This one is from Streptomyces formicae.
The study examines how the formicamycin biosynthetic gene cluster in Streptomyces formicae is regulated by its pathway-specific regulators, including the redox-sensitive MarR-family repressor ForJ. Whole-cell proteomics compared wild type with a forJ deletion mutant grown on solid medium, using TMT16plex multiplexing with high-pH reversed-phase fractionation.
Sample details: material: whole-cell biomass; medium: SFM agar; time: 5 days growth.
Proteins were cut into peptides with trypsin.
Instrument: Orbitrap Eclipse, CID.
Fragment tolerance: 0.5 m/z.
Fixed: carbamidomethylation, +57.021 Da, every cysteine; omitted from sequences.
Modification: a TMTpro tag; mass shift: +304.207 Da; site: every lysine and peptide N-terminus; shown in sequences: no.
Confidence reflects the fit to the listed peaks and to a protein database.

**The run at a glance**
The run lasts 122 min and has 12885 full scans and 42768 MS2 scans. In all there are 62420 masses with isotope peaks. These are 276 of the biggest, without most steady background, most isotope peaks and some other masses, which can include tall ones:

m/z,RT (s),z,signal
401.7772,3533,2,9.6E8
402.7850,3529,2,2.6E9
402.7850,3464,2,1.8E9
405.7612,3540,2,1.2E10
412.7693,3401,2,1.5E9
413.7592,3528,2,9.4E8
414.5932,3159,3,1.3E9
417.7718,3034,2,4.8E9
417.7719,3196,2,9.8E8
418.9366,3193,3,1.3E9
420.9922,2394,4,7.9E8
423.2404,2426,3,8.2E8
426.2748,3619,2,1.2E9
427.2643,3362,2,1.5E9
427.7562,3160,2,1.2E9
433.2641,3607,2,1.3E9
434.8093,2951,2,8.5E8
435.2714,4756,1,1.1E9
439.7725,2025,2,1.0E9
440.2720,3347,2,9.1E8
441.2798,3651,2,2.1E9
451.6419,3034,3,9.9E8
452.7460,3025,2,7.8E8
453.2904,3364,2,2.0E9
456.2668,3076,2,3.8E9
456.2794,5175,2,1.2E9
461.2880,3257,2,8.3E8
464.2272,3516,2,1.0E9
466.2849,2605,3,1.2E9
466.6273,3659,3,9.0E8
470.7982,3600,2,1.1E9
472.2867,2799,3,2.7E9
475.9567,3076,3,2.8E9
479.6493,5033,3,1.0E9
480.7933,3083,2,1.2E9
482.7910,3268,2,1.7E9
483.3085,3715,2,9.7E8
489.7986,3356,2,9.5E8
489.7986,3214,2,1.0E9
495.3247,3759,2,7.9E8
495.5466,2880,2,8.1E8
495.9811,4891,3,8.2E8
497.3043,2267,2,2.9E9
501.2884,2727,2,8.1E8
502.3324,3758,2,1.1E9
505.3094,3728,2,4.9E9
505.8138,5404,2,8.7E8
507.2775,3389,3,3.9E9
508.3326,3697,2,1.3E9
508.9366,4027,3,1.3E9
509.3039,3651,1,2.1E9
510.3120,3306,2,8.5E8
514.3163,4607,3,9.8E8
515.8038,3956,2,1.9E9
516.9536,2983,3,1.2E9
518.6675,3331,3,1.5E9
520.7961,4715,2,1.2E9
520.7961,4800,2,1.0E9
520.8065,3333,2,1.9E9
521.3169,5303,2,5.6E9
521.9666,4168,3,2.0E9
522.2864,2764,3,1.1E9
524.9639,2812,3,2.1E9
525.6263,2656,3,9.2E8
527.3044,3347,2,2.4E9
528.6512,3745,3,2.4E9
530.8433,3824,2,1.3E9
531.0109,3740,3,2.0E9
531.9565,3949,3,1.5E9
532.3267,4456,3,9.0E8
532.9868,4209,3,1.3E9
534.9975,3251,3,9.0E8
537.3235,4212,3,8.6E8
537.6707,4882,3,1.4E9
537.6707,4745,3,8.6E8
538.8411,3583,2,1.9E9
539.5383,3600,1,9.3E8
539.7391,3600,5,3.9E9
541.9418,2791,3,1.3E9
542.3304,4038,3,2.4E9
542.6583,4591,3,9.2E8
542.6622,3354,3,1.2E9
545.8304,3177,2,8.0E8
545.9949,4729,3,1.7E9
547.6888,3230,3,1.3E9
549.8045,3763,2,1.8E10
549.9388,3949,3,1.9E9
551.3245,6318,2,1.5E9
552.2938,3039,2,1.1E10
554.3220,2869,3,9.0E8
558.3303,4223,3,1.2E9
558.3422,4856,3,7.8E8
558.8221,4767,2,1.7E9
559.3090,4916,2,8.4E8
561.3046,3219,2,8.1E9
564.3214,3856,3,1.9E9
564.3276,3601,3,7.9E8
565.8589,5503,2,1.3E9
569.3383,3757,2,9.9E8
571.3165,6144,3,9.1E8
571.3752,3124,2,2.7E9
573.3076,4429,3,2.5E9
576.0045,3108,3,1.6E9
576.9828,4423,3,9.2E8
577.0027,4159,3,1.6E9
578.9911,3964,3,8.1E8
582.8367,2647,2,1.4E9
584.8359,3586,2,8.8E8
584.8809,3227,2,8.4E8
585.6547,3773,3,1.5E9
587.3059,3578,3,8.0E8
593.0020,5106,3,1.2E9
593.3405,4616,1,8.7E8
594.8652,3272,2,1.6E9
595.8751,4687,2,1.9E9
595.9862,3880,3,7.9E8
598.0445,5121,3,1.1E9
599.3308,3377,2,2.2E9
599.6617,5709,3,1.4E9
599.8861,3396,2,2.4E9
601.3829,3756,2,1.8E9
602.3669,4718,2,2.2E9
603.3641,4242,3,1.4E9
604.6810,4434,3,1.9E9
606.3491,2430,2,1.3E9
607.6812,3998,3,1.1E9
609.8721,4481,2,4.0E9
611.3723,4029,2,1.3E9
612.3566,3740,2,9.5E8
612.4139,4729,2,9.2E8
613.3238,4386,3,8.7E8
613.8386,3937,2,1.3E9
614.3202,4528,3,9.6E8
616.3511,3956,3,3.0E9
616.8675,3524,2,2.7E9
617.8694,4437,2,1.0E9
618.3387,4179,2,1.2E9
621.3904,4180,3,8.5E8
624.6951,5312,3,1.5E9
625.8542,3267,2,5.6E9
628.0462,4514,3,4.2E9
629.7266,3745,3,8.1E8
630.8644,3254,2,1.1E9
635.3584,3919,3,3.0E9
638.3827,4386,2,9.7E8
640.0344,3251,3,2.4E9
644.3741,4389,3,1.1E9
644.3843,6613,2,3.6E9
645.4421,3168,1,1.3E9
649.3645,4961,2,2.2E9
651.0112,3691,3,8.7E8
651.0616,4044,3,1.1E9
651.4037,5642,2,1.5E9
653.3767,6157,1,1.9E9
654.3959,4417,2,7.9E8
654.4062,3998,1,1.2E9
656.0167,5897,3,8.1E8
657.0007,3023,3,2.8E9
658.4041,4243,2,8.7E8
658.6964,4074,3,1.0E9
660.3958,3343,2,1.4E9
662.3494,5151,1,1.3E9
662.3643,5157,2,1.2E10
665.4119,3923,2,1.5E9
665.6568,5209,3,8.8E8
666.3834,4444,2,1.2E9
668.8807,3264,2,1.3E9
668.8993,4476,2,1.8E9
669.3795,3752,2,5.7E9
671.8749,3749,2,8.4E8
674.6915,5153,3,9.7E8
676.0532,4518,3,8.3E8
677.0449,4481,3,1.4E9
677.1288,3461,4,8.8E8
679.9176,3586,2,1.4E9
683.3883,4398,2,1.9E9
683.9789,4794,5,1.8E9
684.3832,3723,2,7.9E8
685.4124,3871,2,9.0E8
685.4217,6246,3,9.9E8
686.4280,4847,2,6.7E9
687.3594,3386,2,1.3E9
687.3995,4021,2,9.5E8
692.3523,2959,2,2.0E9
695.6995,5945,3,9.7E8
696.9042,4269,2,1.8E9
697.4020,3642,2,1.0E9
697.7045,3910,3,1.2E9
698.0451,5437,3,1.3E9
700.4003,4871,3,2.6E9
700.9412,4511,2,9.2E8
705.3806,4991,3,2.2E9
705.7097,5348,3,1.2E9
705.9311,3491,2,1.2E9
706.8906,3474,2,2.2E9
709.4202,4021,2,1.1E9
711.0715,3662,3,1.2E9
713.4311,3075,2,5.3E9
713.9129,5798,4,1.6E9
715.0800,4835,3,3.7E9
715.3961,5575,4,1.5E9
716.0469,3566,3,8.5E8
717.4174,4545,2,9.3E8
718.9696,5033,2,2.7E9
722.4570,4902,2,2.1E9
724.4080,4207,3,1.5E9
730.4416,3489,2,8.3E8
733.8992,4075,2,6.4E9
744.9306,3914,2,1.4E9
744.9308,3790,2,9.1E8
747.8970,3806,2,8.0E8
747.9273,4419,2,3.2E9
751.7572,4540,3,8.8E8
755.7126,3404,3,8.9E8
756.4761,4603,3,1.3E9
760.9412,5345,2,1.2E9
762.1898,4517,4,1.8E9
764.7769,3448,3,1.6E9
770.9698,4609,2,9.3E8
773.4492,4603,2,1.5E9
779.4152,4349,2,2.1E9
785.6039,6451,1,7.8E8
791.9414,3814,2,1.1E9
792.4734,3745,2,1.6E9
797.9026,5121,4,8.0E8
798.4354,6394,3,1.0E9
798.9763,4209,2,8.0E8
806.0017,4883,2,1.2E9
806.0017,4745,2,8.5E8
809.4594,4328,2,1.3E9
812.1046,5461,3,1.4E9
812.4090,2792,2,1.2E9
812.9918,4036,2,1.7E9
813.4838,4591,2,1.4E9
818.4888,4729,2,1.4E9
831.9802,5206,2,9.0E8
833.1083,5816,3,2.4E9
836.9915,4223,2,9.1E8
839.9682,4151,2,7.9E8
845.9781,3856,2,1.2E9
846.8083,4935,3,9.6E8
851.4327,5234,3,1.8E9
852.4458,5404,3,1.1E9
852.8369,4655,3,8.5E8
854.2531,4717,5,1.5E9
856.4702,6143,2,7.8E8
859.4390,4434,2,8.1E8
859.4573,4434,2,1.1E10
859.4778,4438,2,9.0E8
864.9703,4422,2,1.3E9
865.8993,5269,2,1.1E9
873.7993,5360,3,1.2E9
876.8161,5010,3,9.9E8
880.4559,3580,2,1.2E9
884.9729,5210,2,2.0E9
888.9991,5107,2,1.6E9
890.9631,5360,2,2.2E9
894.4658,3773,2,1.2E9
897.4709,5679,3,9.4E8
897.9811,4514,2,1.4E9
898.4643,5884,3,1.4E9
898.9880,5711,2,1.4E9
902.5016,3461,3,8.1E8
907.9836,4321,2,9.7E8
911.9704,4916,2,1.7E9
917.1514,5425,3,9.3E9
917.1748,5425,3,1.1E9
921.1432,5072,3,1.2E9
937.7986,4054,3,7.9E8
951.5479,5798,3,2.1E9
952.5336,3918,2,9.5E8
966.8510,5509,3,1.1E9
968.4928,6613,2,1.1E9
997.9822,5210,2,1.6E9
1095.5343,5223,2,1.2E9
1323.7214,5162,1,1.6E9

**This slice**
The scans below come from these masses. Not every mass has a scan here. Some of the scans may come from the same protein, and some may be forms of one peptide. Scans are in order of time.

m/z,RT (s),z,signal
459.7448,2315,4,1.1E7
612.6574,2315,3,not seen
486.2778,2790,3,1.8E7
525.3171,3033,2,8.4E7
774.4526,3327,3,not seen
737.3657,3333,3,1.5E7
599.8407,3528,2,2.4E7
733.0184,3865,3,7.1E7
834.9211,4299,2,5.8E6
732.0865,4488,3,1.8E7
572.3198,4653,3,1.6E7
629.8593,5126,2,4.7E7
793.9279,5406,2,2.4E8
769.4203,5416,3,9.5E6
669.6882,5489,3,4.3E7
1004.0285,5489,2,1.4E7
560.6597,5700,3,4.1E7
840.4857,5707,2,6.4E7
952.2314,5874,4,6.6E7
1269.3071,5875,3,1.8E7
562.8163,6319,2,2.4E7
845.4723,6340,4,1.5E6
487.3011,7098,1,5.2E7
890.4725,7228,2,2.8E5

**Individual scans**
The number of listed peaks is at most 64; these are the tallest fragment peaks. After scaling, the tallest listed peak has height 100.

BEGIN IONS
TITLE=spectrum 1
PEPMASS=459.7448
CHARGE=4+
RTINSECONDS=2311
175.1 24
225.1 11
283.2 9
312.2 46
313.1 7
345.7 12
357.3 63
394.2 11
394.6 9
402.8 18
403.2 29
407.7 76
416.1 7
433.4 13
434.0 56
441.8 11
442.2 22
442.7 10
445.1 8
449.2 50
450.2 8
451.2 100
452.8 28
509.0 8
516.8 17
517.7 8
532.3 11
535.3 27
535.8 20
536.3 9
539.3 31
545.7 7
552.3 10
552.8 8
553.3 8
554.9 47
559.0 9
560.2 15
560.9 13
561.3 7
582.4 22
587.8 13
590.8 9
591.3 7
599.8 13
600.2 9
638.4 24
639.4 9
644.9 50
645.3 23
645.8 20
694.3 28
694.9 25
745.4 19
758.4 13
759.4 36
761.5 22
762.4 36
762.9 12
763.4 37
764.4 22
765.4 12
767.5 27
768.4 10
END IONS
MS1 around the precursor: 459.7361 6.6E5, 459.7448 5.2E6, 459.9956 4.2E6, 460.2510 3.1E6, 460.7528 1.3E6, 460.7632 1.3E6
Labelled peaks: 175.1 = y1; 312.2 = y2; 449.2 = y3; 225.1 = y3 2+; 402.8 = y7 2+; 535.3 = y9 2+; 357.3 = y9 3+; 599.8 = y10 2+; 539.3 = b2; 638.4 = b3; 767.5 = b4; 452.8 = b5 2+; 516.8 = b6 2+; 552.3 = b7 2+; 587.8 = b8 2+; 644.9 = b9 2+; 694.3 = b10 2+; 762.9 = b11 2+; 554.9 = b12 3+; 450.2 = y3 iso1; 639.4 = b3 iso1; 768.4 = b4 iso1
Best candidate: SFVEHQAANVHHR [99%]

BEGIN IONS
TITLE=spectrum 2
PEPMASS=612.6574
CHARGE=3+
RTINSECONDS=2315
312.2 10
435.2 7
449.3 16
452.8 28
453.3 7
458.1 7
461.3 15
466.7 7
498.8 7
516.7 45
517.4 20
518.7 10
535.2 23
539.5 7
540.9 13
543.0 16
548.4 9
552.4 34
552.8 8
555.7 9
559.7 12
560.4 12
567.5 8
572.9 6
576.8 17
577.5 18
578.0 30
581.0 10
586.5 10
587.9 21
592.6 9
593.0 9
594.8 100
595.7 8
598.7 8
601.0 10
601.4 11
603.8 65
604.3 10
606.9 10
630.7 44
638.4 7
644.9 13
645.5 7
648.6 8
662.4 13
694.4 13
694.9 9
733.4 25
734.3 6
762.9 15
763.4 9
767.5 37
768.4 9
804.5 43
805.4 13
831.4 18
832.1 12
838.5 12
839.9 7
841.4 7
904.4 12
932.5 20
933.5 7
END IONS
The same neutral mass as scan 1, at another charge and at about the same time. Shared peaks include that scan's b7 2+, b8 2+, b9 2+, b10 2+, b11 2+, y2, y3 and y9 2+.
Labelled peaks: 312.2 = y2; 449.3 = y3; 548.4 = y4; 662.4 = y5; 733.4 = y6; 804.5 = y7; 932.5 = y8; 466.7 = y8 2+; 535.2 = y9 2+; 638.4 = b3; 767.5 = b4; 904.4 = b5; 452.8 = b5 2+; 516.7 = b6 2+; 552.4 = b7 2+; 587.9 = b8 2+; 644.9 = b9 2+; 694.4 = b10 2+; 762.9 = b11 2+; 831.4 = b12 2+; 606.9 = precursor-H2O 3+; 734.3 = y6 iso1; 768.4 = b4 iso1; 805.4 = y7 iso1; 933.5 = y8 iso1
Best candidate: SFVEHQAANVHHR [99%]

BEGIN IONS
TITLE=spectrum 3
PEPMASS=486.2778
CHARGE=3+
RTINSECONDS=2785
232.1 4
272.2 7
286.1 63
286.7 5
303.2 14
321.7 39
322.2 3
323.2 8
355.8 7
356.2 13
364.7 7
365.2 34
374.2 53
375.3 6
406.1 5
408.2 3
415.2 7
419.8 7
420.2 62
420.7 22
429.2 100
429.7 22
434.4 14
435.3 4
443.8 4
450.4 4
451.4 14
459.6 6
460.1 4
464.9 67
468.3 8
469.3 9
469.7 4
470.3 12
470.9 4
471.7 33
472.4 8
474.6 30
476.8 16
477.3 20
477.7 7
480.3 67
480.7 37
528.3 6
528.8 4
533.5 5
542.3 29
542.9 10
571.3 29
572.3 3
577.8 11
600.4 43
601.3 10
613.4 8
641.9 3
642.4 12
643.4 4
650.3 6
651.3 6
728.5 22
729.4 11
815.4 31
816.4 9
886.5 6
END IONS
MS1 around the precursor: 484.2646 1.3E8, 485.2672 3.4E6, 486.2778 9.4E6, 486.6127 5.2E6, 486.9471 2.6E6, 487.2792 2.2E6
Labelled peaks: 232.1 = y2; 303.2 = y3; 374.2 = y4; 600.4 = y6; 728.5 = y7; 815.4 = y8; 408.2 = y8 2+; 886.5 = y9; 443.8 = y9 2+; 434.4 = b1; 571.3 = b2; 642.4 = b3; 321.7 = b3 2+; 429.2 = b5 2+; 542.3 = b7 2+; 577.8 = b8 2+; 613.4 = b9 2+; 641.9 = b10 2+; 470.3 = y5-NH3; 420.2 = b5-H2O 2+; 476.8 = b6-H2O 2+; 286.1 = b2 2+ or y3-NH3; 365.2 = b4 2+ or y7 2+; 480.3 = precursor-H2O 3+; 375.3 = y4 iso1; 435.3 = b1 iso1; 572.3 = b2 iso1; 601.3 = y6 iso1; 643.4 = b3 iso1; 816.4 = y8 iso1
Best candidate: EHASQLIAAGR [99%]

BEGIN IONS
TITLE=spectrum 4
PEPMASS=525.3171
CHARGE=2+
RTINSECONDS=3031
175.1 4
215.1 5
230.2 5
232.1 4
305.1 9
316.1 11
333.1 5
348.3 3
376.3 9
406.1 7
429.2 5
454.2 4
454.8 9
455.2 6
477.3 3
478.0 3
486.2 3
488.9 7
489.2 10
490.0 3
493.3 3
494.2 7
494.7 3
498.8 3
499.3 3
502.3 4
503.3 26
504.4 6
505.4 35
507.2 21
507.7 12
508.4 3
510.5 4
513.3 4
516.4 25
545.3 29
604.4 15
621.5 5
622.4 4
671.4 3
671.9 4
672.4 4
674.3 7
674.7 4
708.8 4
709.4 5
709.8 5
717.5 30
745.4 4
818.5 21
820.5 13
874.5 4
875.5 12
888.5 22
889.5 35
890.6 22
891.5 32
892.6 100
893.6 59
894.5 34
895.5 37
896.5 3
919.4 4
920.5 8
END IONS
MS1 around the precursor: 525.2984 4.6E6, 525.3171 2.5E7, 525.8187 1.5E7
Labelled peaks: 175.1 = y1; 232.1 = y2; 333.1 = y3; 545.3 = y5; 674.3 = y6; 376.3 = b1; 505.4 = b2; 604.4 = b3; 717.5 = b4; 818.5 = b5; 875.5 = b6; 316.1 = y3-NH3; 348.3 = a1; 477.3 = a2; 516.4 = precursor-H2O 2+
Best candidate: AEVLTGR [98%]

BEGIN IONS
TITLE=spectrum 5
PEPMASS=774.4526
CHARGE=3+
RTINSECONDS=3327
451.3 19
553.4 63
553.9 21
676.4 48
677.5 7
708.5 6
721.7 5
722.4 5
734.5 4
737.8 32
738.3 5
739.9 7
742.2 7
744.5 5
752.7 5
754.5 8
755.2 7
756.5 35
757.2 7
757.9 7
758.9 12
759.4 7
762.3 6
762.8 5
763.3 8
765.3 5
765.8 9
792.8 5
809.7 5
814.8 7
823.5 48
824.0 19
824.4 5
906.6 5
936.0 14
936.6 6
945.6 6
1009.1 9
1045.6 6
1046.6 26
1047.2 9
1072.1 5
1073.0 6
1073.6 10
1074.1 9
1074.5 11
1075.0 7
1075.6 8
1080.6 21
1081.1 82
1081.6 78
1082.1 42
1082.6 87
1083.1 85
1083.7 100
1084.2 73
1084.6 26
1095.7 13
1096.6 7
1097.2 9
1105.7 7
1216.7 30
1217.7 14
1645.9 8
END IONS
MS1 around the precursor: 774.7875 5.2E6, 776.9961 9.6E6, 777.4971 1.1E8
Labelled peaks: 451.3 = y1; 676.4 = y3; 906.6 = y5; 1216.7 = y7; 792.8 = y10 2+; 1105.7 = b4; 553.4 = b4 2+; 708.5 = b6 2+; 758.9 = b7 2+; 1645.9 = b8; 823.5 = b8 2+; 936.0 = b10 2+; 677.5 = y3 iso1; 1217.7 = y7 iso1
Best candidate: KRPDYFTEPQK [99%]

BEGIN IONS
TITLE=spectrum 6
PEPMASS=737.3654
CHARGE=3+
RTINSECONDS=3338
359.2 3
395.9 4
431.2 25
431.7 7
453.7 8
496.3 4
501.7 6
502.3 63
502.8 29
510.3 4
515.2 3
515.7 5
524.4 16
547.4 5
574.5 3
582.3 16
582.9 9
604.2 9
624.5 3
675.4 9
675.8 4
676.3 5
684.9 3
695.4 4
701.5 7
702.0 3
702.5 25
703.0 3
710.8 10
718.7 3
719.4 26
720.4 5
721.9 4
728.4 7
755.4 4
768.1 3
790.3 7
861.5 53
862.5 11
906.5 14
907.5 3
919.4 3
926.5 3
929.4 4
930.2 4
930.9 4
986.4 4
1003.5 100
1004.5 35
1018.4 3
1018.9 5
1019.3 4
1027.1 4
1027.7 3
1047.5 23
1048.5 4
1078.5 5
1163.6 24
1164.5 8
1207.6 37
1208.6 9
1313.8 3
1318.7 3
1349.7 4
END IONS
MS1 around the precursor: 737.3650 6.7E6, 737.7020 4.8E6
Labelled peaks: 359.2 = y3; 496.3 = y4; 624.5 = y5; 695.4 = y6; 906.5 = y8; 453.7 = y8 2+; 1003.5 = y9; 502.3 = y9 2+; 1163.6 = y10; 582.3 = y10 2+; 1349.7 = y11; 675.4 = y11 2+; 710.8 = y12 2+; 768.1 = y13 2+; 547.4 = b3; 790.3 = b5; 861.5 = b6; 431.2 = b6 2+; 1047.5 = b7; 524.4 = b7 2+; 1207.6 = b8; 604.2 = b8 2+; 701.5 = b10 2+; 926.5 = b14 2+; 1018.4 = b16 2+; 862.5 = b6 iso1; 907.5 = y8 iso1; 1004.5 = y9 iso1; 1048.5 = b7 iso1; 1164.5 = y10 iso1; 1208.6 = b8 iso1
Best candidate: AGNENAWCPPNAQHALR [99%]

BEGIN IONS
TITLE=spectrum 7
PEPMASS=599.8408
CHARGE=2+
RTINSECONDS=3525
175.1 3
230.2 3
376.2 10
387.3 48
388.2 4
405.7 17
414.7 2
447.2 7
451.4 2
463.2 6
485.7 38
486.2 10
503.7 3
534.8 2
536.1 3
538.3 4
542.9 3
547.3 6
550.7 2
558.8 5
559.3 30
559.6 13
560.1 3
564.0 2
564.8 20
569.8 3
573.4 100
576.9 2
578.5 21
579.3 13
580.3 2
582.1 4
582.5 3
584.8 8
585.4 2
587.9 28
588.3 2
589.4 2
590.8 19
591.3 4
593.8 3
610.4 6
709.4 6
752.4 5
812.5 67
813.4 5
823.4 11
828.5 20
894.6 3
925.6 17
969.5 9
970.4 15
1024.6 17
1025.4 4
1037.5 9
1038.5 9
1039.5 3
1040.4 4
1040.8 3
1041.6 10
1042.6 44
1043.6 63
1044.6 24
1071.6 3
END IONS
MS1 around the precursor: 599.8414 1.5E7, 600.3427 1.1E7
Labelled peaks: 175.1 = y1; 387.3 = y3; 752.4 = y6; 823.4 = y7; 376.2 = b1; 447.2 = b2; 610.4 = b3; 812.5 = b5; 925.6 = b6; 1024.6 = b7; 590.8 = precursor-H2O 2+; 388.2 = y3 iso1; 813.4 = b5 iso1; 1025.4 = b7 iso1
Best candidate: AAYSDLVR [99%]

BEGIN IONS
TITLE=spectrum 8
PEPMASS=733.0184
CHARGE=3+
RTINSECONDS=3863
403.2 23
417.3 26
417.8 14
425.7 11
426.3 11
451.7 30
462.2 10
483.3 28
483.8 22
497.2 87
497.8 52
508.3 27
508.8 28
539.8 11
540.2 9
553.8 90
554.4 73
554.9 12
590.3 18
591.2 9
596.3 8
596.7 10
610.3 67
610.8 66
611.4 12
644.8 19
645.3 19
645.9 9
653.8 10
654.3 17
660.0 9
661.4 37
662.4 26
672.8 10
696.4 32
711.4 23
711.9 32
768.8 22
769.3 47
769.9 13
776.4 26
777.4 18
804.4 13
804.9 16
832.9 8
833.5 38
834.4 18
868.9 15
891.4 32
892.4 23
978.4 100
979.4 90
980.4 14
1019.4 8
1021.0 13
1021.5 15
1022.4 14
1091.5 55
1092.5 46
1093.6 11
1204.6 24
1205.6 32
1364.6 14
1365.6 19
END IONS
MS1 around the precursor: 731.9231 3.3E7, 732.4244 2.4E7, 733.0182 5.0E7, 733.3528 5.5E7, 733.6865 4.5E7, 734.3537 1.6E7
Labelled peaks: 462.2 = y3; 590.3 = y5; 661.4 = y6; 776.4 = y7; 891.4 = y8; 978.4 = y9; 1091.5 = y10; 1204.6 = y11; 1364.6 = y12; 696.4 = b4; 417.3 = b5 2+; 497.2 = b6 2+; 553.8 = b7 2+; 610.3 = b8 2+; 654.3 = b9 2+; 711.4 = b10 2+; 769.3 = b11 2+; 804.9 = b12 2+; 832.9 = b13 2+; 644.8 = b9-H2O 2+; 554.4 = a2; 591.2 = y5 iso1; 892.4 = y8 iso1; 1092.5 = y10 iso1
Best candidate: YNGGHCLLSDDAGATWR [99%]

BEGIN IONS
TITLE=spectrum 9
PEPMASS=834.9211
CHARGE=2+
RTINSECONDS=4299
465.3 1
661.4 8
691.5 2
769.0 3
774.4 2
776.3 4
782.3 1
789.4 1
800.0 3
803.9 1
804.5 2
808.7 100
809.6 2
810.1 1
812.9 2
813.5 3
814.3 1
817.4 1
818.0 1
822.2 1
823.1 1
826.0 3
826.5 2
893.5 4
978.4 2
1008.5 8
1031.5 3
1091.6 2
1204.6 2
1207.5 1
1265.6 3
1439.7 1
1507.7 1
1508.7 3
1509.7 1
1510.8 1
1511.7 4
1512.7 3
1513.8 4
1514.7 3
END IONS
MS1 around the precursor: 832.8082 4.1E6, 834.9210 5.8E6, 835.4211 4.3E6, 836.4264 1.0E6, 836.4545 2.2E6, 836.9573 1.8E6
Labelled peaks: 661.4 = y6; 776.3 = y7; 691.5 = b3; 893.5 = b5; 1008.5 = b6; 826.0 = precursor-H2O 2+
Best candidate: CLLSDDAGATWR [85%]

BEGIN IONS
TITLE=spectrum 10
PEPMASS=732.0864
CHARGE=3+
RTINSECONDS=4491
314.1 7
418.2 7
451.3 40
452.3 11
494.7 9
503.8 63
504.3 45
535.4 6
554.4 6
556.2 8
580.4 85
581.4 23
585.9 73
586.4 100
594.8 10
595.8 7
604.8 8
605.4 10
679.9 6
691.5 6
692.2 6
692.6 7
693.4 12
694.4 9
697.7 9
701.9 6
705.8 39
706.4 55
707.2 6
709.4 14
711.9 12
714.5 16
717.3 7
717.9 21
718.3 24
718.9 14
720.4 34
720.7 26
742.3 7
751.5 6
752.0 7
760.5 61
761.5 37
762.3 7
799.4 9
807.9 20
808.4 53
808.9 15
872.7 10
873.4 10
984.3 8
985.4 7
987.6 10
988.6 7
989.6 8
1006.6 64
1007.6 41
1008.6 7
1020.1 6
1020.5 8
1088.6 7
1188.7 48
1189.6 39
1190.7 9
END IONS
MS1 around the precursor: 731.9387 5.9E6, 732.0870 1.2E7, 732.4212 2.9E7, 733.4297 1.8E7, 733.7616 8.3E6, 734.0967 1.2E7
Labelled peaks: 451.3 = y1; 580.4 = y2; 693.4 = y3; 808.4 = y4; 1006.6 = y6; 503.8 = y6 2+; 554.4 = y7 2+; 604.8 = y8 2+; 718.3 = y10 2+; 418.2 = b1; 760.5 = b5; 1188.7 = b9; 594.8 = b9 2+; 751.5 = b12 2+; 807.9 = b13 2+; 872.7 = b14 2+; 989.6 = y6-NH3; 535.4 = b8-H2O 2+; 585.9 = b9-H2O 2+; 452.3 = y1 iso1; 581.4 = y2 iso1; 761.5 = b5 iso1; 1007.6 = y6 iso1; 1189.6 = b9 iso1
Best candidate: ITGALPETTPTDIEK [99%]

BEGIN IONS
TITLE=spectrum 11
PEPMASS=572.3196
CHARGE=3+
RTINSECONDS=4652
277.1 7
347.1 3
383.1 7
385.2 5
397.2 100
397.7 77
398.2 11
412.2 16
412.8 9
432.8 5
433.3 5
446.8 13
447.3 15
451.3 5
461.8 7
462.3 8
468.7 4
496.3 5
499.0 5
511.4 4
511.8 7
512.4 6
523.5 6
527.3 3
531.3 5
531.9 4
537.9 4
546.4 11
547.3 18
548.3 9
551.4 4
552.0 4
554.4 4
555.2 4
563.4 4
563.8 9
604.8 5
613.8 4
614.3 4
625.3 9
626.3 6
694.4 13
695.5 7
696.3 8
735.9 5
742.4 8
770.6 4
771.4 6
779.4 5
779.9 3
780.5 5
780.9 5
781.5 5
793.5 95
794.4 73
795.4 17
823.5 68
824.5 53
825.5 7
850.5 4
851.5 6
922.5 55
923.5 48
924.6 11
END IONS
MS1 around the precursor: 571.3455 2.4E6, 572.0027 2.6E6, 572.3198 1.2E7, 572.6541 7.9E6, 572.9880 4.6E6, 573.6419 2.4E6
Labelled peaks: 383.1 = y3; 496.3 = y4; 625.3 = y5; 696.3 = y6; 793.5 = y7; 397.2 = y7 2+; 447.3 = y8 2+; 511.4 = y9 2+; 547.3 = b2; 694.4 = b3; 823.5 = b4; 412.2 = b4 2+; 922.5 = b5; 695.5 = b3 iso1
Best candidate: LEFEVPAELHAR [99%]

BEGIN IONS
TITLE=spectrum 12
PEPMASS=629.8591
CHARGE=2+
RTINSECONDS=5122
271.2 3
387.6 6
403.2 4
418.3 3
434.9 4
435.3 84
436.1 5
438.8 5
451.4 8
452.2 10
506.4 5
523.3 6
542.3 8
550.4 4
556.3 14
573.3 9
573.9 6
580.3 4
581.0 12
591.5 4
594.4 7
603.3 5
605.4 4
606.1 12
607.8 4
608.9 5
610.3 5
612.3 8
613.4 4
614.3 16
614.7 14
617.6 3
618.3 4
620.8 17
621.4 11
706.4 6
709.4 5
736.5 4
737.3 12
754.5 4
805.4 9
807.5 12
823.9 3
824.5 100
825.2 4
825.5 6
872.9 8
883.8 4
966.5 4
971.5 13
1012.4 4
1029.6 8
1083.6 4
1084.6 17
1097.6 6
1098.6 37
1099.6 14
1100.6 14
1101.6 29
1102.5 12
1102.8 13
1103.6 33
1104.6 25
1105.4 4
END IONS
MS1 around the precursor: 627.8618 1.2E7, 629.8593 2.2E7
Labelled peaks: 435.3 = y3; 550.4 = y4; 736.5 = y6; 807.5 = y7; 452.2 = b1; 523.3 = b2; 610.3 = b3; 709.4 = b4; 824.5 = b5; 971.5 = b6; 1084.6 = b7; 271.2 = y2-NH3; 418.3 = y3-NH3; 620.8 = precursor-H2O 2+; 436.1 = y3 iso1
Best candidate: FASVDFLR [99%]

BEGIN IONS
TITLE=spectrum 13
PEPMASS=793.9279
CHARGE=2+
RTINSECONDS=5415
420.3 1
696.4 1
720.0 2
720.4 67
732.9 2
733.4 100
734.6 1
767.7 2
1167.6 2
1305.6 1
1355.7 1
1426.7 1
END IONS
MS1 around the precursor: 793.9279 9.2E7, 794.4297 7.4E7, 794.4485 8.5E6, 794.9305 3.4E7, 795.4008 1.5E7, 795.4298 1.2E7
Labelled peaks: -
Best candidate: unidentified

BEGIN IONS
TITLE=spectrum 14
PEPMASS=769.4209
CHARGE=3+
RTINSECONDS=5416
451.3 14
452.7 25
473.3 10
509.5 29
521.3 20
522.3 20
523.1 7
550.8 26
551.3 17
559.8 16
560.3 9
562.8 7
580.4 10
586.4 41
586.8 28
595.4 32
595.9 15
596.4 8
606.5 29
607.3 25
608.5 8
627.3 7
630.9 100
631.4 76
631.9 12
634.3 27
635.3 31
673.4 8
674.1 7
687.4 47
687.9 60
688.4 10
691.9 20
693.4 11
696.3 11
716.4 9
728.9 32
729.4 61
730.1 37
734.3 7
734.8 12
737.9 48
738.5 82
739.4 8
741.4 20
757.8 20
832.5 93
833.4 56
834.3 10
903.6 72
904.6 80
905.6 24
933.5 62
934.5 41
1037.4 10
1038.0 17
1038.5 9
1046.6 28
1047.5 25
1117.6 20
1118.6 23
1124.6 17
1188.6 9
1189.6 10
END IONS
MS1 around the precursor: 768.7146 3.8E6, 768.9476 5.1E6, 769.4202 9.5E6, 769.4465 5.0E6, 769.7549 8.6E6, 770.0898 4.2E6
Labelled peaks: 473.3 = y5; 832.5 = y8; 933.5 = y9; 1046.6 = y10; 1117.6 = y11; 1188.6 = y12; 904.6 = b5; 452.7 = b5 2+; 509.5 = b6 2+; 1118.6 = b7; 1189.6 = b8; 630.9 = b9 2+; 687.4 = b10 2+; 737.9 = b11 2+; 1038.0 = b17 2+; 833.4 = y8 iso1; 905.6 = b5 iso1; 934.5 = y9 iso1
Best candidate: LYGHELTAALTPFDAGLGR [99%]

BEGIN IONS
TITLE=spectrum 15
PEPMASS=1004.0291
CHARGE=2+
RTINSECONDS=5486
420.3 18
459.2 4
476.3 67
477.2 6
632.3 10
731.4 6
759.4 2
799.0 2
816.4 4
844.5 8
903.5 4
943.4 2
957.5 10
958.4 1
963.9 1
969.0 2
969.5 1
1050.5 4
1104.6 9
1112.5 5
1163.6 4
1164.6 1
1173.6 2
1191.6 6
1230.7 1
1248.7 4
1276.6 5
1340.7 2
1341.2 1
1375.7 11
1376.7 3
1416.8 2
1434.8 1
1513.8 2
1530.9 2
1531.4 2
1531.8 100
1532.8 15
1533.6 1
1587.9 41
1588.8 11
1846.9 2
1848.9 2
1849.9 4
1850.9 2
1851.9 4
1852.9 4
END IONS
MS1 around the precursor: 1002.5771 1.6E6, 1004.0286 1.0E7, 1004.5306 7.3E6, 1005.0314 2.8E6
Labelled peaks: 476.3 = y4; 759.4 = y7; 903.5 = y9; 1050.5 = y10; 1163.6 = y11; 1276.6 = y12; 1375.7 = y13; 1587.9 = y15; 420.3 = b1; 632.3 = b3; 731.4 = b4; 844.5 = b5; 957.5 = b6; 1104.6 = b7; 1191.6 = b8; 1248.7 = b9; 1416.8 = b11; 1531.8 = b12; 459.2 = y4-NH3; 1173.6 = b8-H2O; 1513.8 = b12-H2O; 477.2 = y4 iso1; 958.4 = b6 iso1; 1164.6 = y11 iso1; 1376.7 = y13 iso1; 1532.8 = b12 iso1; 1588.8 = y15 iso1
Best candidate: DPDVLLFSGPADPGFR [99%]

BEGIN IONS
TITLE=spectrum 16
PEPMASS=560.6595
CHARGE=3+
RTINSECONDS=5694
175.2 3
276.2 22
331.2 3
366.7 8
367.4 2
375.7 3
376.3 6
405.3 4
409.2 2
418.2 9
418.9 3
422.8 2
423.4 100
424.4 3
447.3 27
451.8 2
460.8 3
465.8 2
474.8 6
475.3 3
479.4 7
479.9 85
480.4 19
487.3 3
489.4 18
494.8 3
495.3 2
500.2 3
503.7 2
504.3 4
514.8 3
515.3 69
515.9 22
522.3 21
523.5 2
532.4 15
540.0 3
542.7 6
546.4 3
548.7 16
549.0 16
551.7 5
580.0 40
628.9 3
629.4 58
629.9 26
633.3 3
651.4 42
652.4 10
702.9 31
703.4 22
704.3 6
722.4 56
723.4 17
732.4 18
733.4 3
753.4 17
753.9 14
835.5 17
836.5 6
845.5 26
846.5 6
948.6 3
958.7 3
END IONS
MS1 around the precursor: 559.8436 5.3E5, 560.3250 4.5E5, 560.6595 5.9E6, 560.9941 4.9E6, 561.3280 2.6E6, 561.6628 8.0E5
Labelled peaks: 175.2 = y1; 276.2 = y2; 522.3 = y4; 651.4 = y5; 722.4 = y6; 835.5 = y7; 418.2 = y7 2+; 948.6 = y8; 474.8 = y8 2+; 732.4 = b5; 845.5 = b6; 958.7 = b7; 479.9 = b7 2+; 515.3 = b8 2+; 580.0 = b9 2+; 629.4 = b10 2+; 702.9 = b11 2+; 753.4 = b12 2+; 405.3 = y3-H2O; 504.3 = y4-H2O; 546.4 = b3-H2O; 423.4 = y3 or b6 2+; 523.5 = y4 iso1; 652.4 = y5 iso1; 723.4 = y6 iso1; 733.4 = b5 iso1; 836.5 = y7 iso1; 846.5 = b6 iso1
Best candidate: GTTPALIAEVFTR [99%]

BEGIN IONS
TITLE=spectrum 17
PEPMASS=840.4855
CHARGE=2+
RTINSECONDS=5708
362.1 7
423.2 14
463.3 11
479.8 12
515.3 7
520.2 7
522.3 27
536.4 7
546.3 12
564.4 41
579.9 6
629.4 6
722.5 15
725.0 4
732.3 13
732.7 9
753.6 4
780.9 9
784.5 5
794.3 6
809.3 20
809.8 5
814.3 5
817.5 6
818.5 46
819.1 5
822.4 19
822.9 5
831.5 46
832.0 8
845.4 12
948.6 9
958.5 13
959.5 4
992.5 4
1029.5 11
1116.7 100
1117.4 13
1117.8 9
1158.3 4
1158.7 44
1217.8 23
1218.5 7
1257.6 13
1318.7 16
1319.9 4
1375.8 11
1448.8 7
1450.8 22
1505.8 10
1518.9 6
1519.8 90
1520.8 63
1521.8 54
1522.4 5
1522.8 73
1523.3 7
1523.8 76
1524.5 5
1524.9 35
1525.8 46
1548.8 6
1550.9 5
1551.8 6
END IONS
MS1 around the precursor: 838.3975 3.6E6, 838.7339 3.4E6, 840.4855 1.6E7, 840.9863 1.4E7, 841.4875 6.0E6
The same neutral mass as scan 16, at another charge and at about the same time. Recurring here: that scan's b5, b6, b7, y4, y6 and y8.
Labelled peaks: 423.2 = y3; 522.3 = y4; 722.5 = y6; 948.6 = y8; 1116.7 = y10; 1217.8 = y11; 1318.7 = y12; 362.1 = b1; 463.3 = b2; 564.4 = b3; 732.3 = b5; 845.4 = b6; 958.5 = b7; 1029.5 = b8; 1158.7 = b9; 1257.6 = b10; 1505.8 = b12; 546.3 = b3-H2O; 536.4 = a3; 831.5 = precursor-H2O 2+; 959.5 = b7 iso1; 1319.9 = y12 iso1
Best candidate: GTTPALIAEVFTR [99%]

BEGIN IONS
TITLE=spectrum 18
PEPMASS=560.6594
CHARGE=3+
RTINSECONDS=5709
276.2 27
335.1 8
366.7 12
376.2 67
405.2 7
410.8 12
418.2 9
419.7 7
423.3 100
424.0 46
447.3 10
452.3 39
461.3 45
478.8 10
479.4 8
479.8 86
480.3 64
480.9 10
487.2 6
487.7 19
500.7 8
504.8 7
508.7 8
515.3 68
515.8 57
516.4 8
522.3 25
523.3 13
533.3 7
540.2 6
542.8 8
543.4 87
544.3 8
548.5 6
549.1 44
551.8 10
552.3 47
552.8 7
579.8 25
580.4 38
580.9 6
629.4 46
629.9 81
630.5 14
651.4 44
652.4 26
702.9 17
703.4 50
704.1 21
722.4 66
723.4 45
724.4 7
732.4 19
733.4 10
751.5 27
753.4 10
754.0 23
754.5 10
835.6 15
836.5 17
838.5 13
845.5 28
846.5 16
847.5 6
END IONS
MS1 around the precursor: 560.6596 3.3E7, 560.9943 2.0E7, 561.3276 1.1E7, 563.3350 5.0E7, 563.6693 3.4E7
The same neutral mass as scan 17, in a different charge state and at about the same time. The peaks in common include that scan's b5, b6, y3, y4 and y6.
Labelled peaks: 276.2 = y2; 423.3 = y3; 522.3 = y4; 651.4 = y5; 722.4 = y6; 835.6 = y7; 418.2 = y7 2+; 732.4 = b5; 845.5 = b6; 479.8 = b7 2+; 515.3 = b8 2+; 579.8 = b9 2+; 629.4 = b10 2+; 703.4 = b11 2+; 753.4 = b12 2+; 405.2 = y3-H2O; 733.4 = b5 iso1; 846.5 = b6 iso1
Best candidate: GTTPALIAEVFTR [99%]

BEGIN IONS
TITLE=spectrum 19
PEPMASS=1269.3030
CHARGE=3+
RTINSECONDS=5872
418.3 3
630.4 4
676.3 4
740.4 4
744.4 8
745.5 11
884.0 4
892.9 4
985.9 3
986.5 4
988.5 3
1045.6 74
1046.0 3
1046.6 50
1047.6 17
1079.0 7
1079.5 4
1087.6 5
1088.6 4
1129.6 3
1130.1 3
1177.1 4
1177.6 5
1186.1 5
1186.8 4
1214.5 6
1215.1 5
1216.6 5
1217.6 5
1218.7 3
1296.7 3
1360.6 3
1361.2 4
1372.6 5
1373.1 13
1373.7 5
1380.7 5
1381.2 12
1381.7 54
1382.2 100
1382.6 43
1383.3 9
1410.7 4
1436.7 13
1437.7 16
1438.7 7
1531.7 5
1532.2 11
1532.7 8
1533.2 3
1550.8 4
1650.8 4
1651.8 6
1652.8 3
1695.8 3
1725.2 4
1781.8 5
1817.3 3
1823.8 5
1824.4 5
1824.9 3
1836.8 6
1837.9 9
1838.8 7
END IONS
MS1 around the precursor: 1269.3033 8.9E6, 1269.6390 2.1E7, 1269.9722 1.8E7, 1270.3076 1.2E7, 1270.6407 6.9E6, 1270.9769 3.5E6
Labelled peaks: 744.4 = y7; 988.5 = y9; 1087.6 = y10; 1216.6 = y11; 1436.7 = y13; 1650.8 = y15; 1836.8 = y17; 1381.2 = y25 2+; 418.3 = b1; 745.5 = b4; 1045.6 = b7; 1532.2 = b25 2+; 1373.1 = y25-NH3 2+; 1088.6 = y10 iso1
Best candidate: LVIDANDPHAQASFWGETLGYEVEDNSALIAR [90%]

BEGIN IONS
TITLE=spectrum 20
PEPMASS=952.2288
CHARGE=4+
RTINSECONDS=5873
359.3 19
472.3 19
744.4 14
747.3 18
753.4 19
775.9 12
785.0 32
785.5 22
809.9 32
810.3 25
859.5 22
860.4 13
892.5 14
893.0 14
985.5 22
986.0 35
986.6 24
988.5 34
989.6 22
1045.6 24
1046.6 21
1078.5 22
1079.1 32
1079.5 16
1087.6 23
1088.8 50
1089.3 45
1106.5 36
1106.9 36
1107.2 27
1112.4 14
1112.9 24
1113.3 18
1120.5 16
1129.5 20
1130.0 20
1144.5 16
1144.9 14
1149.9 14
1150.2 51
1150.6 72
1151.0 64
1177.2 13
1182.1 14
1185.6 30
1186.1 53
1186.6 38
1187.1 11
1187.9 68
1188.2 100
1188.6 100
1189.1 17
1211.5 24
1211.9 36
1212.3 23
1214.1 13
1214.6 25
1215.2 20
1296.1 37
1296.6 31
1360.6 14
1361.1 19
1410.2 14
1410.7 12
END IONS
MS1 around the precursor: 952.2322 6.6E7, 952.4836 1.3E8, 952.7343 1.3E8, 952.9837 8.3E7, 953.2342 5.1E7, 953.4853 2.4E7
The same neutral mass as scan 19, in a different charge state and at about the same time. The peaks in common include scan 19's b7, y7, y9 and y10.
Labelled peaks: 359.3 = y3; 472.3 = y4; 744.4 = y7; 859.5 = y8; 988.5 = y9; 1087.6 = y10; 1045.6 = b7; 892.5 = b14 2+; 985.5 = b15 2+; 1078.5 = b17 2+; 1186.1 = b19 2+; 1214.1 = b20 2+; 1296.1 = b21 2+; 1360.6 = b22 2+; 1129.5 = y20 2+ or b18 2+; 860.4 = y8 iso1; 989.6 = y9 iso1
Best candidate: LVIDANDPHAQASFWGETLGYEVEDNSALIAR [90%]

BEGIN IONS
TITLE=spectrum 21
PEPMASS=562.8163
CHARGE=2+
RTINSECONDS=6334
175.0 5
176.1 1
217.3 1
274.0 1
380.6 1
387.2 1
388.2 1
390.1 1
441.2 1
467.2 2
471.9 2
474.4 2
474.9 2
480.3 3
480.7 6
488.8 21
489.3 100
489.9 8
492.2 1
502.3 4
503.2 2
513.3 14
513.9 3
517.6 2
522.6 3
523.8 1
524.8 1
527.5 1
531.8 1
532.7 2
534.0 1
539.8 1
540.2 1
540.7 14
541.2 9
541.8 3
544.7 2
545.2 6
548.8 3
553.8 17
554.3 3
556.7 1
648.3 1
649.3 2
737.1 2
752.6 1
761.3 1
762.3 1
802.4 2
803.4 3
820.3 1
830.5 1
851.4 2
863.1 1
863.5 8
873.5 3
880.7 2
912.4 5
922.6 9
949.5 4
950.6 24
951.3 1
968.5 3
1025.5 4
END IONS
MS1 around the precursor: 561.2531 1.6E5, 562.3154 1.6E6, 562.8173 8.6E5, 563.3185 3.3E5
Labelled peaks: -
Best candidate: no reliable match

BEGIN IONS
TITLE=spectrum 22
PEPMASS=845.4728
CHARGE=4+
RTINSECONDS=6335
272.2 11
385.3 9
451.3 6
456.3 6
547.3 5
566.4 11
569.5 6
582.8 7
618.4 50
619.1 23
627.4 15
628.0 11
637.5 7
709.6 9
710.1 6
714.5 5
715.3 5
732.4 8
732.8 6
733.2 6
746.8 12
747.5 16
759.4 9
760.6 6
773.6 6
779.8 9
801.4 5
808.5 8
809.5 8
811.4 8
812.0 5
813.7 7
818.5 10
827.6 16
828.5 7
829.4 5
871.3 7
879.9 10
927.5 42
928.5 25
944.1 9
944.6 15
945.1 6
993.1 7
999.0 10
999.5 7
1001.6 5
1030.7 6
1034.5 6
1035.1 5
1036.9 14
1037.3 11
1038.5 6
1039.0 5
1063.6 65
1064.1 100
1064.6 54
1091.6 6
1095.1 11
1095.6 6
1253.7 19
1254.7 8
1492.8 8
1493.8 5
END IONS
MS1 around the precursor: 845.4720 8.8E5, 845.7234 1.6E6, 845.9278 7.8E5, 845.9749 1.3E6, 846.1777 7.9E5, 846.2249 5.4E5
Labelled peaks: 272.2 = y2; 385.3 = y3; 456.3 = y4; 569.5 = y5; 944.1 = y18 2+; 1064.1 = y21 2+; 547.3 = b2; 759.4 = b4; 927.5 = b6; 1253.7 = b10; 1492.8 = b13; 627.4 = b3-NH3 or b10 2+; 928.5 = b6 iso1; 1254.7 = b10 iso1; 1493.8 = b13 iso1
Best candidate: QNPDPAPGTAPAAPPIVDAQVNLASLLAIPR [90%]

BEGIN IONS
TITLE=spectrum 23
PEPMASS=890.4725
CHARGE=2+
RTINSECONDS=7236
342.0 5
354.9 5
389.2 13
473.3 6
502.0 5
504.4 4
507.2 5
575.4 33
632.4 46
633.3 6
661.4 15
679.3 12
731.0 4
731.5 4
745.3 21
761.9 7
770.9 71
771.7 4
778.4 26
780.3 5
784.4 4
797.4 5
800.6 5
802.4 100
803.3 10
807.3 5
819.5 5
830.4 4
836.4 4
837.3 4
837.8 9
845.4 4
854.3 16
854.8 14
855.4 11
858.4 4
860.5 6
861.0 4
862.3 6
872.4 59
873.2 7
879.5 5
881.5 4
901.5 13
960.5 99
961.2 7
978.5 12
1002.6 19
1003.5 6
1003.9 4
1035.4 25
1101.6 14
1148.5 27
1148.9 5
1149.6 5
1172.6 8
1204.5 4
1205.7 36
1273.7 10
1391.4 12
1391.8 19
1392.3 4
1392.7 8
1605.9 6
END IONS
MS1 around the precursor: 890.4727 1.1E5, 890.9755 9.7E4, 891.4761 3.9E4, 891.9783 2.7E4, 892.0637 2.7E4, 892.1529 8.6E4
Labelled peaks: 745.3 = y7; 872.4 = b6; 1035.4 = b7; 1605.9 = b13; 1273.7 = y12-NH3; 473.3 = b2-NH3; 854.3 = b6-H2O; 881.5 = precursor-H2O 2+; 873.2 = b6 iso1
Best candidate: QGPSPTYTMPAAVR [25%]

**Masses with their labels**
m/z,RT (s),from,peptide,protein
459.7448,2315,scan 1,SFVEHQAANVHHR,Amidohydrolase-related domain-containing protein (A0A291Q1F5)
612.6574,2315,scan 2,SFVEHQAANVHHR,Amidohydrolase-related domain-containing protein (A0A291Q1F5)
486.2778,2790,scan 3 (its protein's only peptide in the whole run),EHASQLIAAGR,TlyA family RNA methyltransferase (A0ABY3WS34) (rests on one peptide)
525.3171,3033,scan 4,AEVLTGR,NADH dehydrogenase (A0A291Q9V5)
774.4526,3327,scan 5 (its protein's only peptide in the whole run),KRPDYFTEPQK,Amino acid ABC transporter substrate-binding protein (A0A291QE60) (rests on one peptide)
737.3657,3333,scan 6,AGNENAWCPPNAQHALR,NADH dehydrogenase (A0A291Q9V5)
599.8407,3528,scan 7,AAYSDLVR,exo-alpha-sialidase (A0A291Q664)
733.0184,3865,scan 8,YNGGHCLLSDDAGATWR,exo-alpha-sialidase (A0A291Q664)
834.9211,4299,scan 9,CLLSDDAGATWR,exo-alpha-sialidase (A0A291Q664)
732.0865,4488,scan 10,ITGALPETTPTDIEK,Putative DNA-binding protein (A0A291Q9Y5)
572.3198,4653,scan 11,LEFEVPAELHAR,"Siderophore biosynthesis non-ribosomal peptide synthetase modules, Bacillibactin synthetase component F (A0A291Q2F5)"
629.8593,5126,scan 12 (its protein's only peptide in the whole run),FASVDFLR,"ATPase, AFG1 family (A0A291QIJ3) (rests on one peptide)"
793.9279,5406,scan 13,not assigned,-
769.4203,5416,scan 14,LYGHELTAALTPFDAGLGR,gcvT
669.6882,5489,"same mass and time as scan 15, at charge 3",DPDVLLFSGPADPGFR,exo-alpha-sialidase (A0A291Q664)
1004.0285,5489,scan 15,DPDVLLFSGPADPGFR,exo-alpha-sialidase (A0A291Q664)
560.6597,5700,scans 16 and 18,GTTPALIAEVFTR,Regulator (A0ABY3WT66)
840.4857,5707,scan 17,GTTPALIAEVFTR,Regulator (A0ABY3WT66)
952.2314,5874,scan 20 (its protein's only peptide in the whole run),LVIDANDPHAQASFWGETLGYEVEDNSALIAR,Glyoxalase-like domain-containing protein (A0A291QE69) (rests on one peptide)
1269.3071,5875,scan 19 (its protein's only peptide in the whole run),LVIDANDPHAQASFWGETLGYEVEDNSALIAR,Glyoxalase-like domain-containing protein (A0A291QE69) (rests on one peptide)
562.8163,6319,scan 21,not assigned,-
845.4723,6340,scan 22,QNPDPAPGTAPAAPPIVDAQVNLASLLAIPR,Amidohydrolase-related domain-containing protein (A0A291Q1F5)
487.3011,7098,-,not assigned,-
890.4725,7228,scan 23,QGPSPTYTMPAAVR (only a guess),"Siderophore biosynthesis non-ribosomal peptide synthetase modules, Bacillibactin synthetase component F (A0A291Q2F5), if the peptide is right"

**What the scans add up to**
- Scans 1, 2 and 22: 2 peptides of Amidohydrolase-related domain-containing protein (KY5_0296c, A0A291Q1F5). These scans cover residues 13-56 of its 340 residues.
- Scans 4 and 6: 2 peptides of NADH dehydrogenase (KY5_3288c, A0A291Q9V5). These scans cover residues 75-81 and 319-335 of its 467 residues.
- Scans 7, 8, 9 and 15: 4 peptides of exo-alpha-sialidase (KY5_2262c, A0A291Q664). These scans cover residues 185-201, 278-293 and 319-326 of its 363 residues.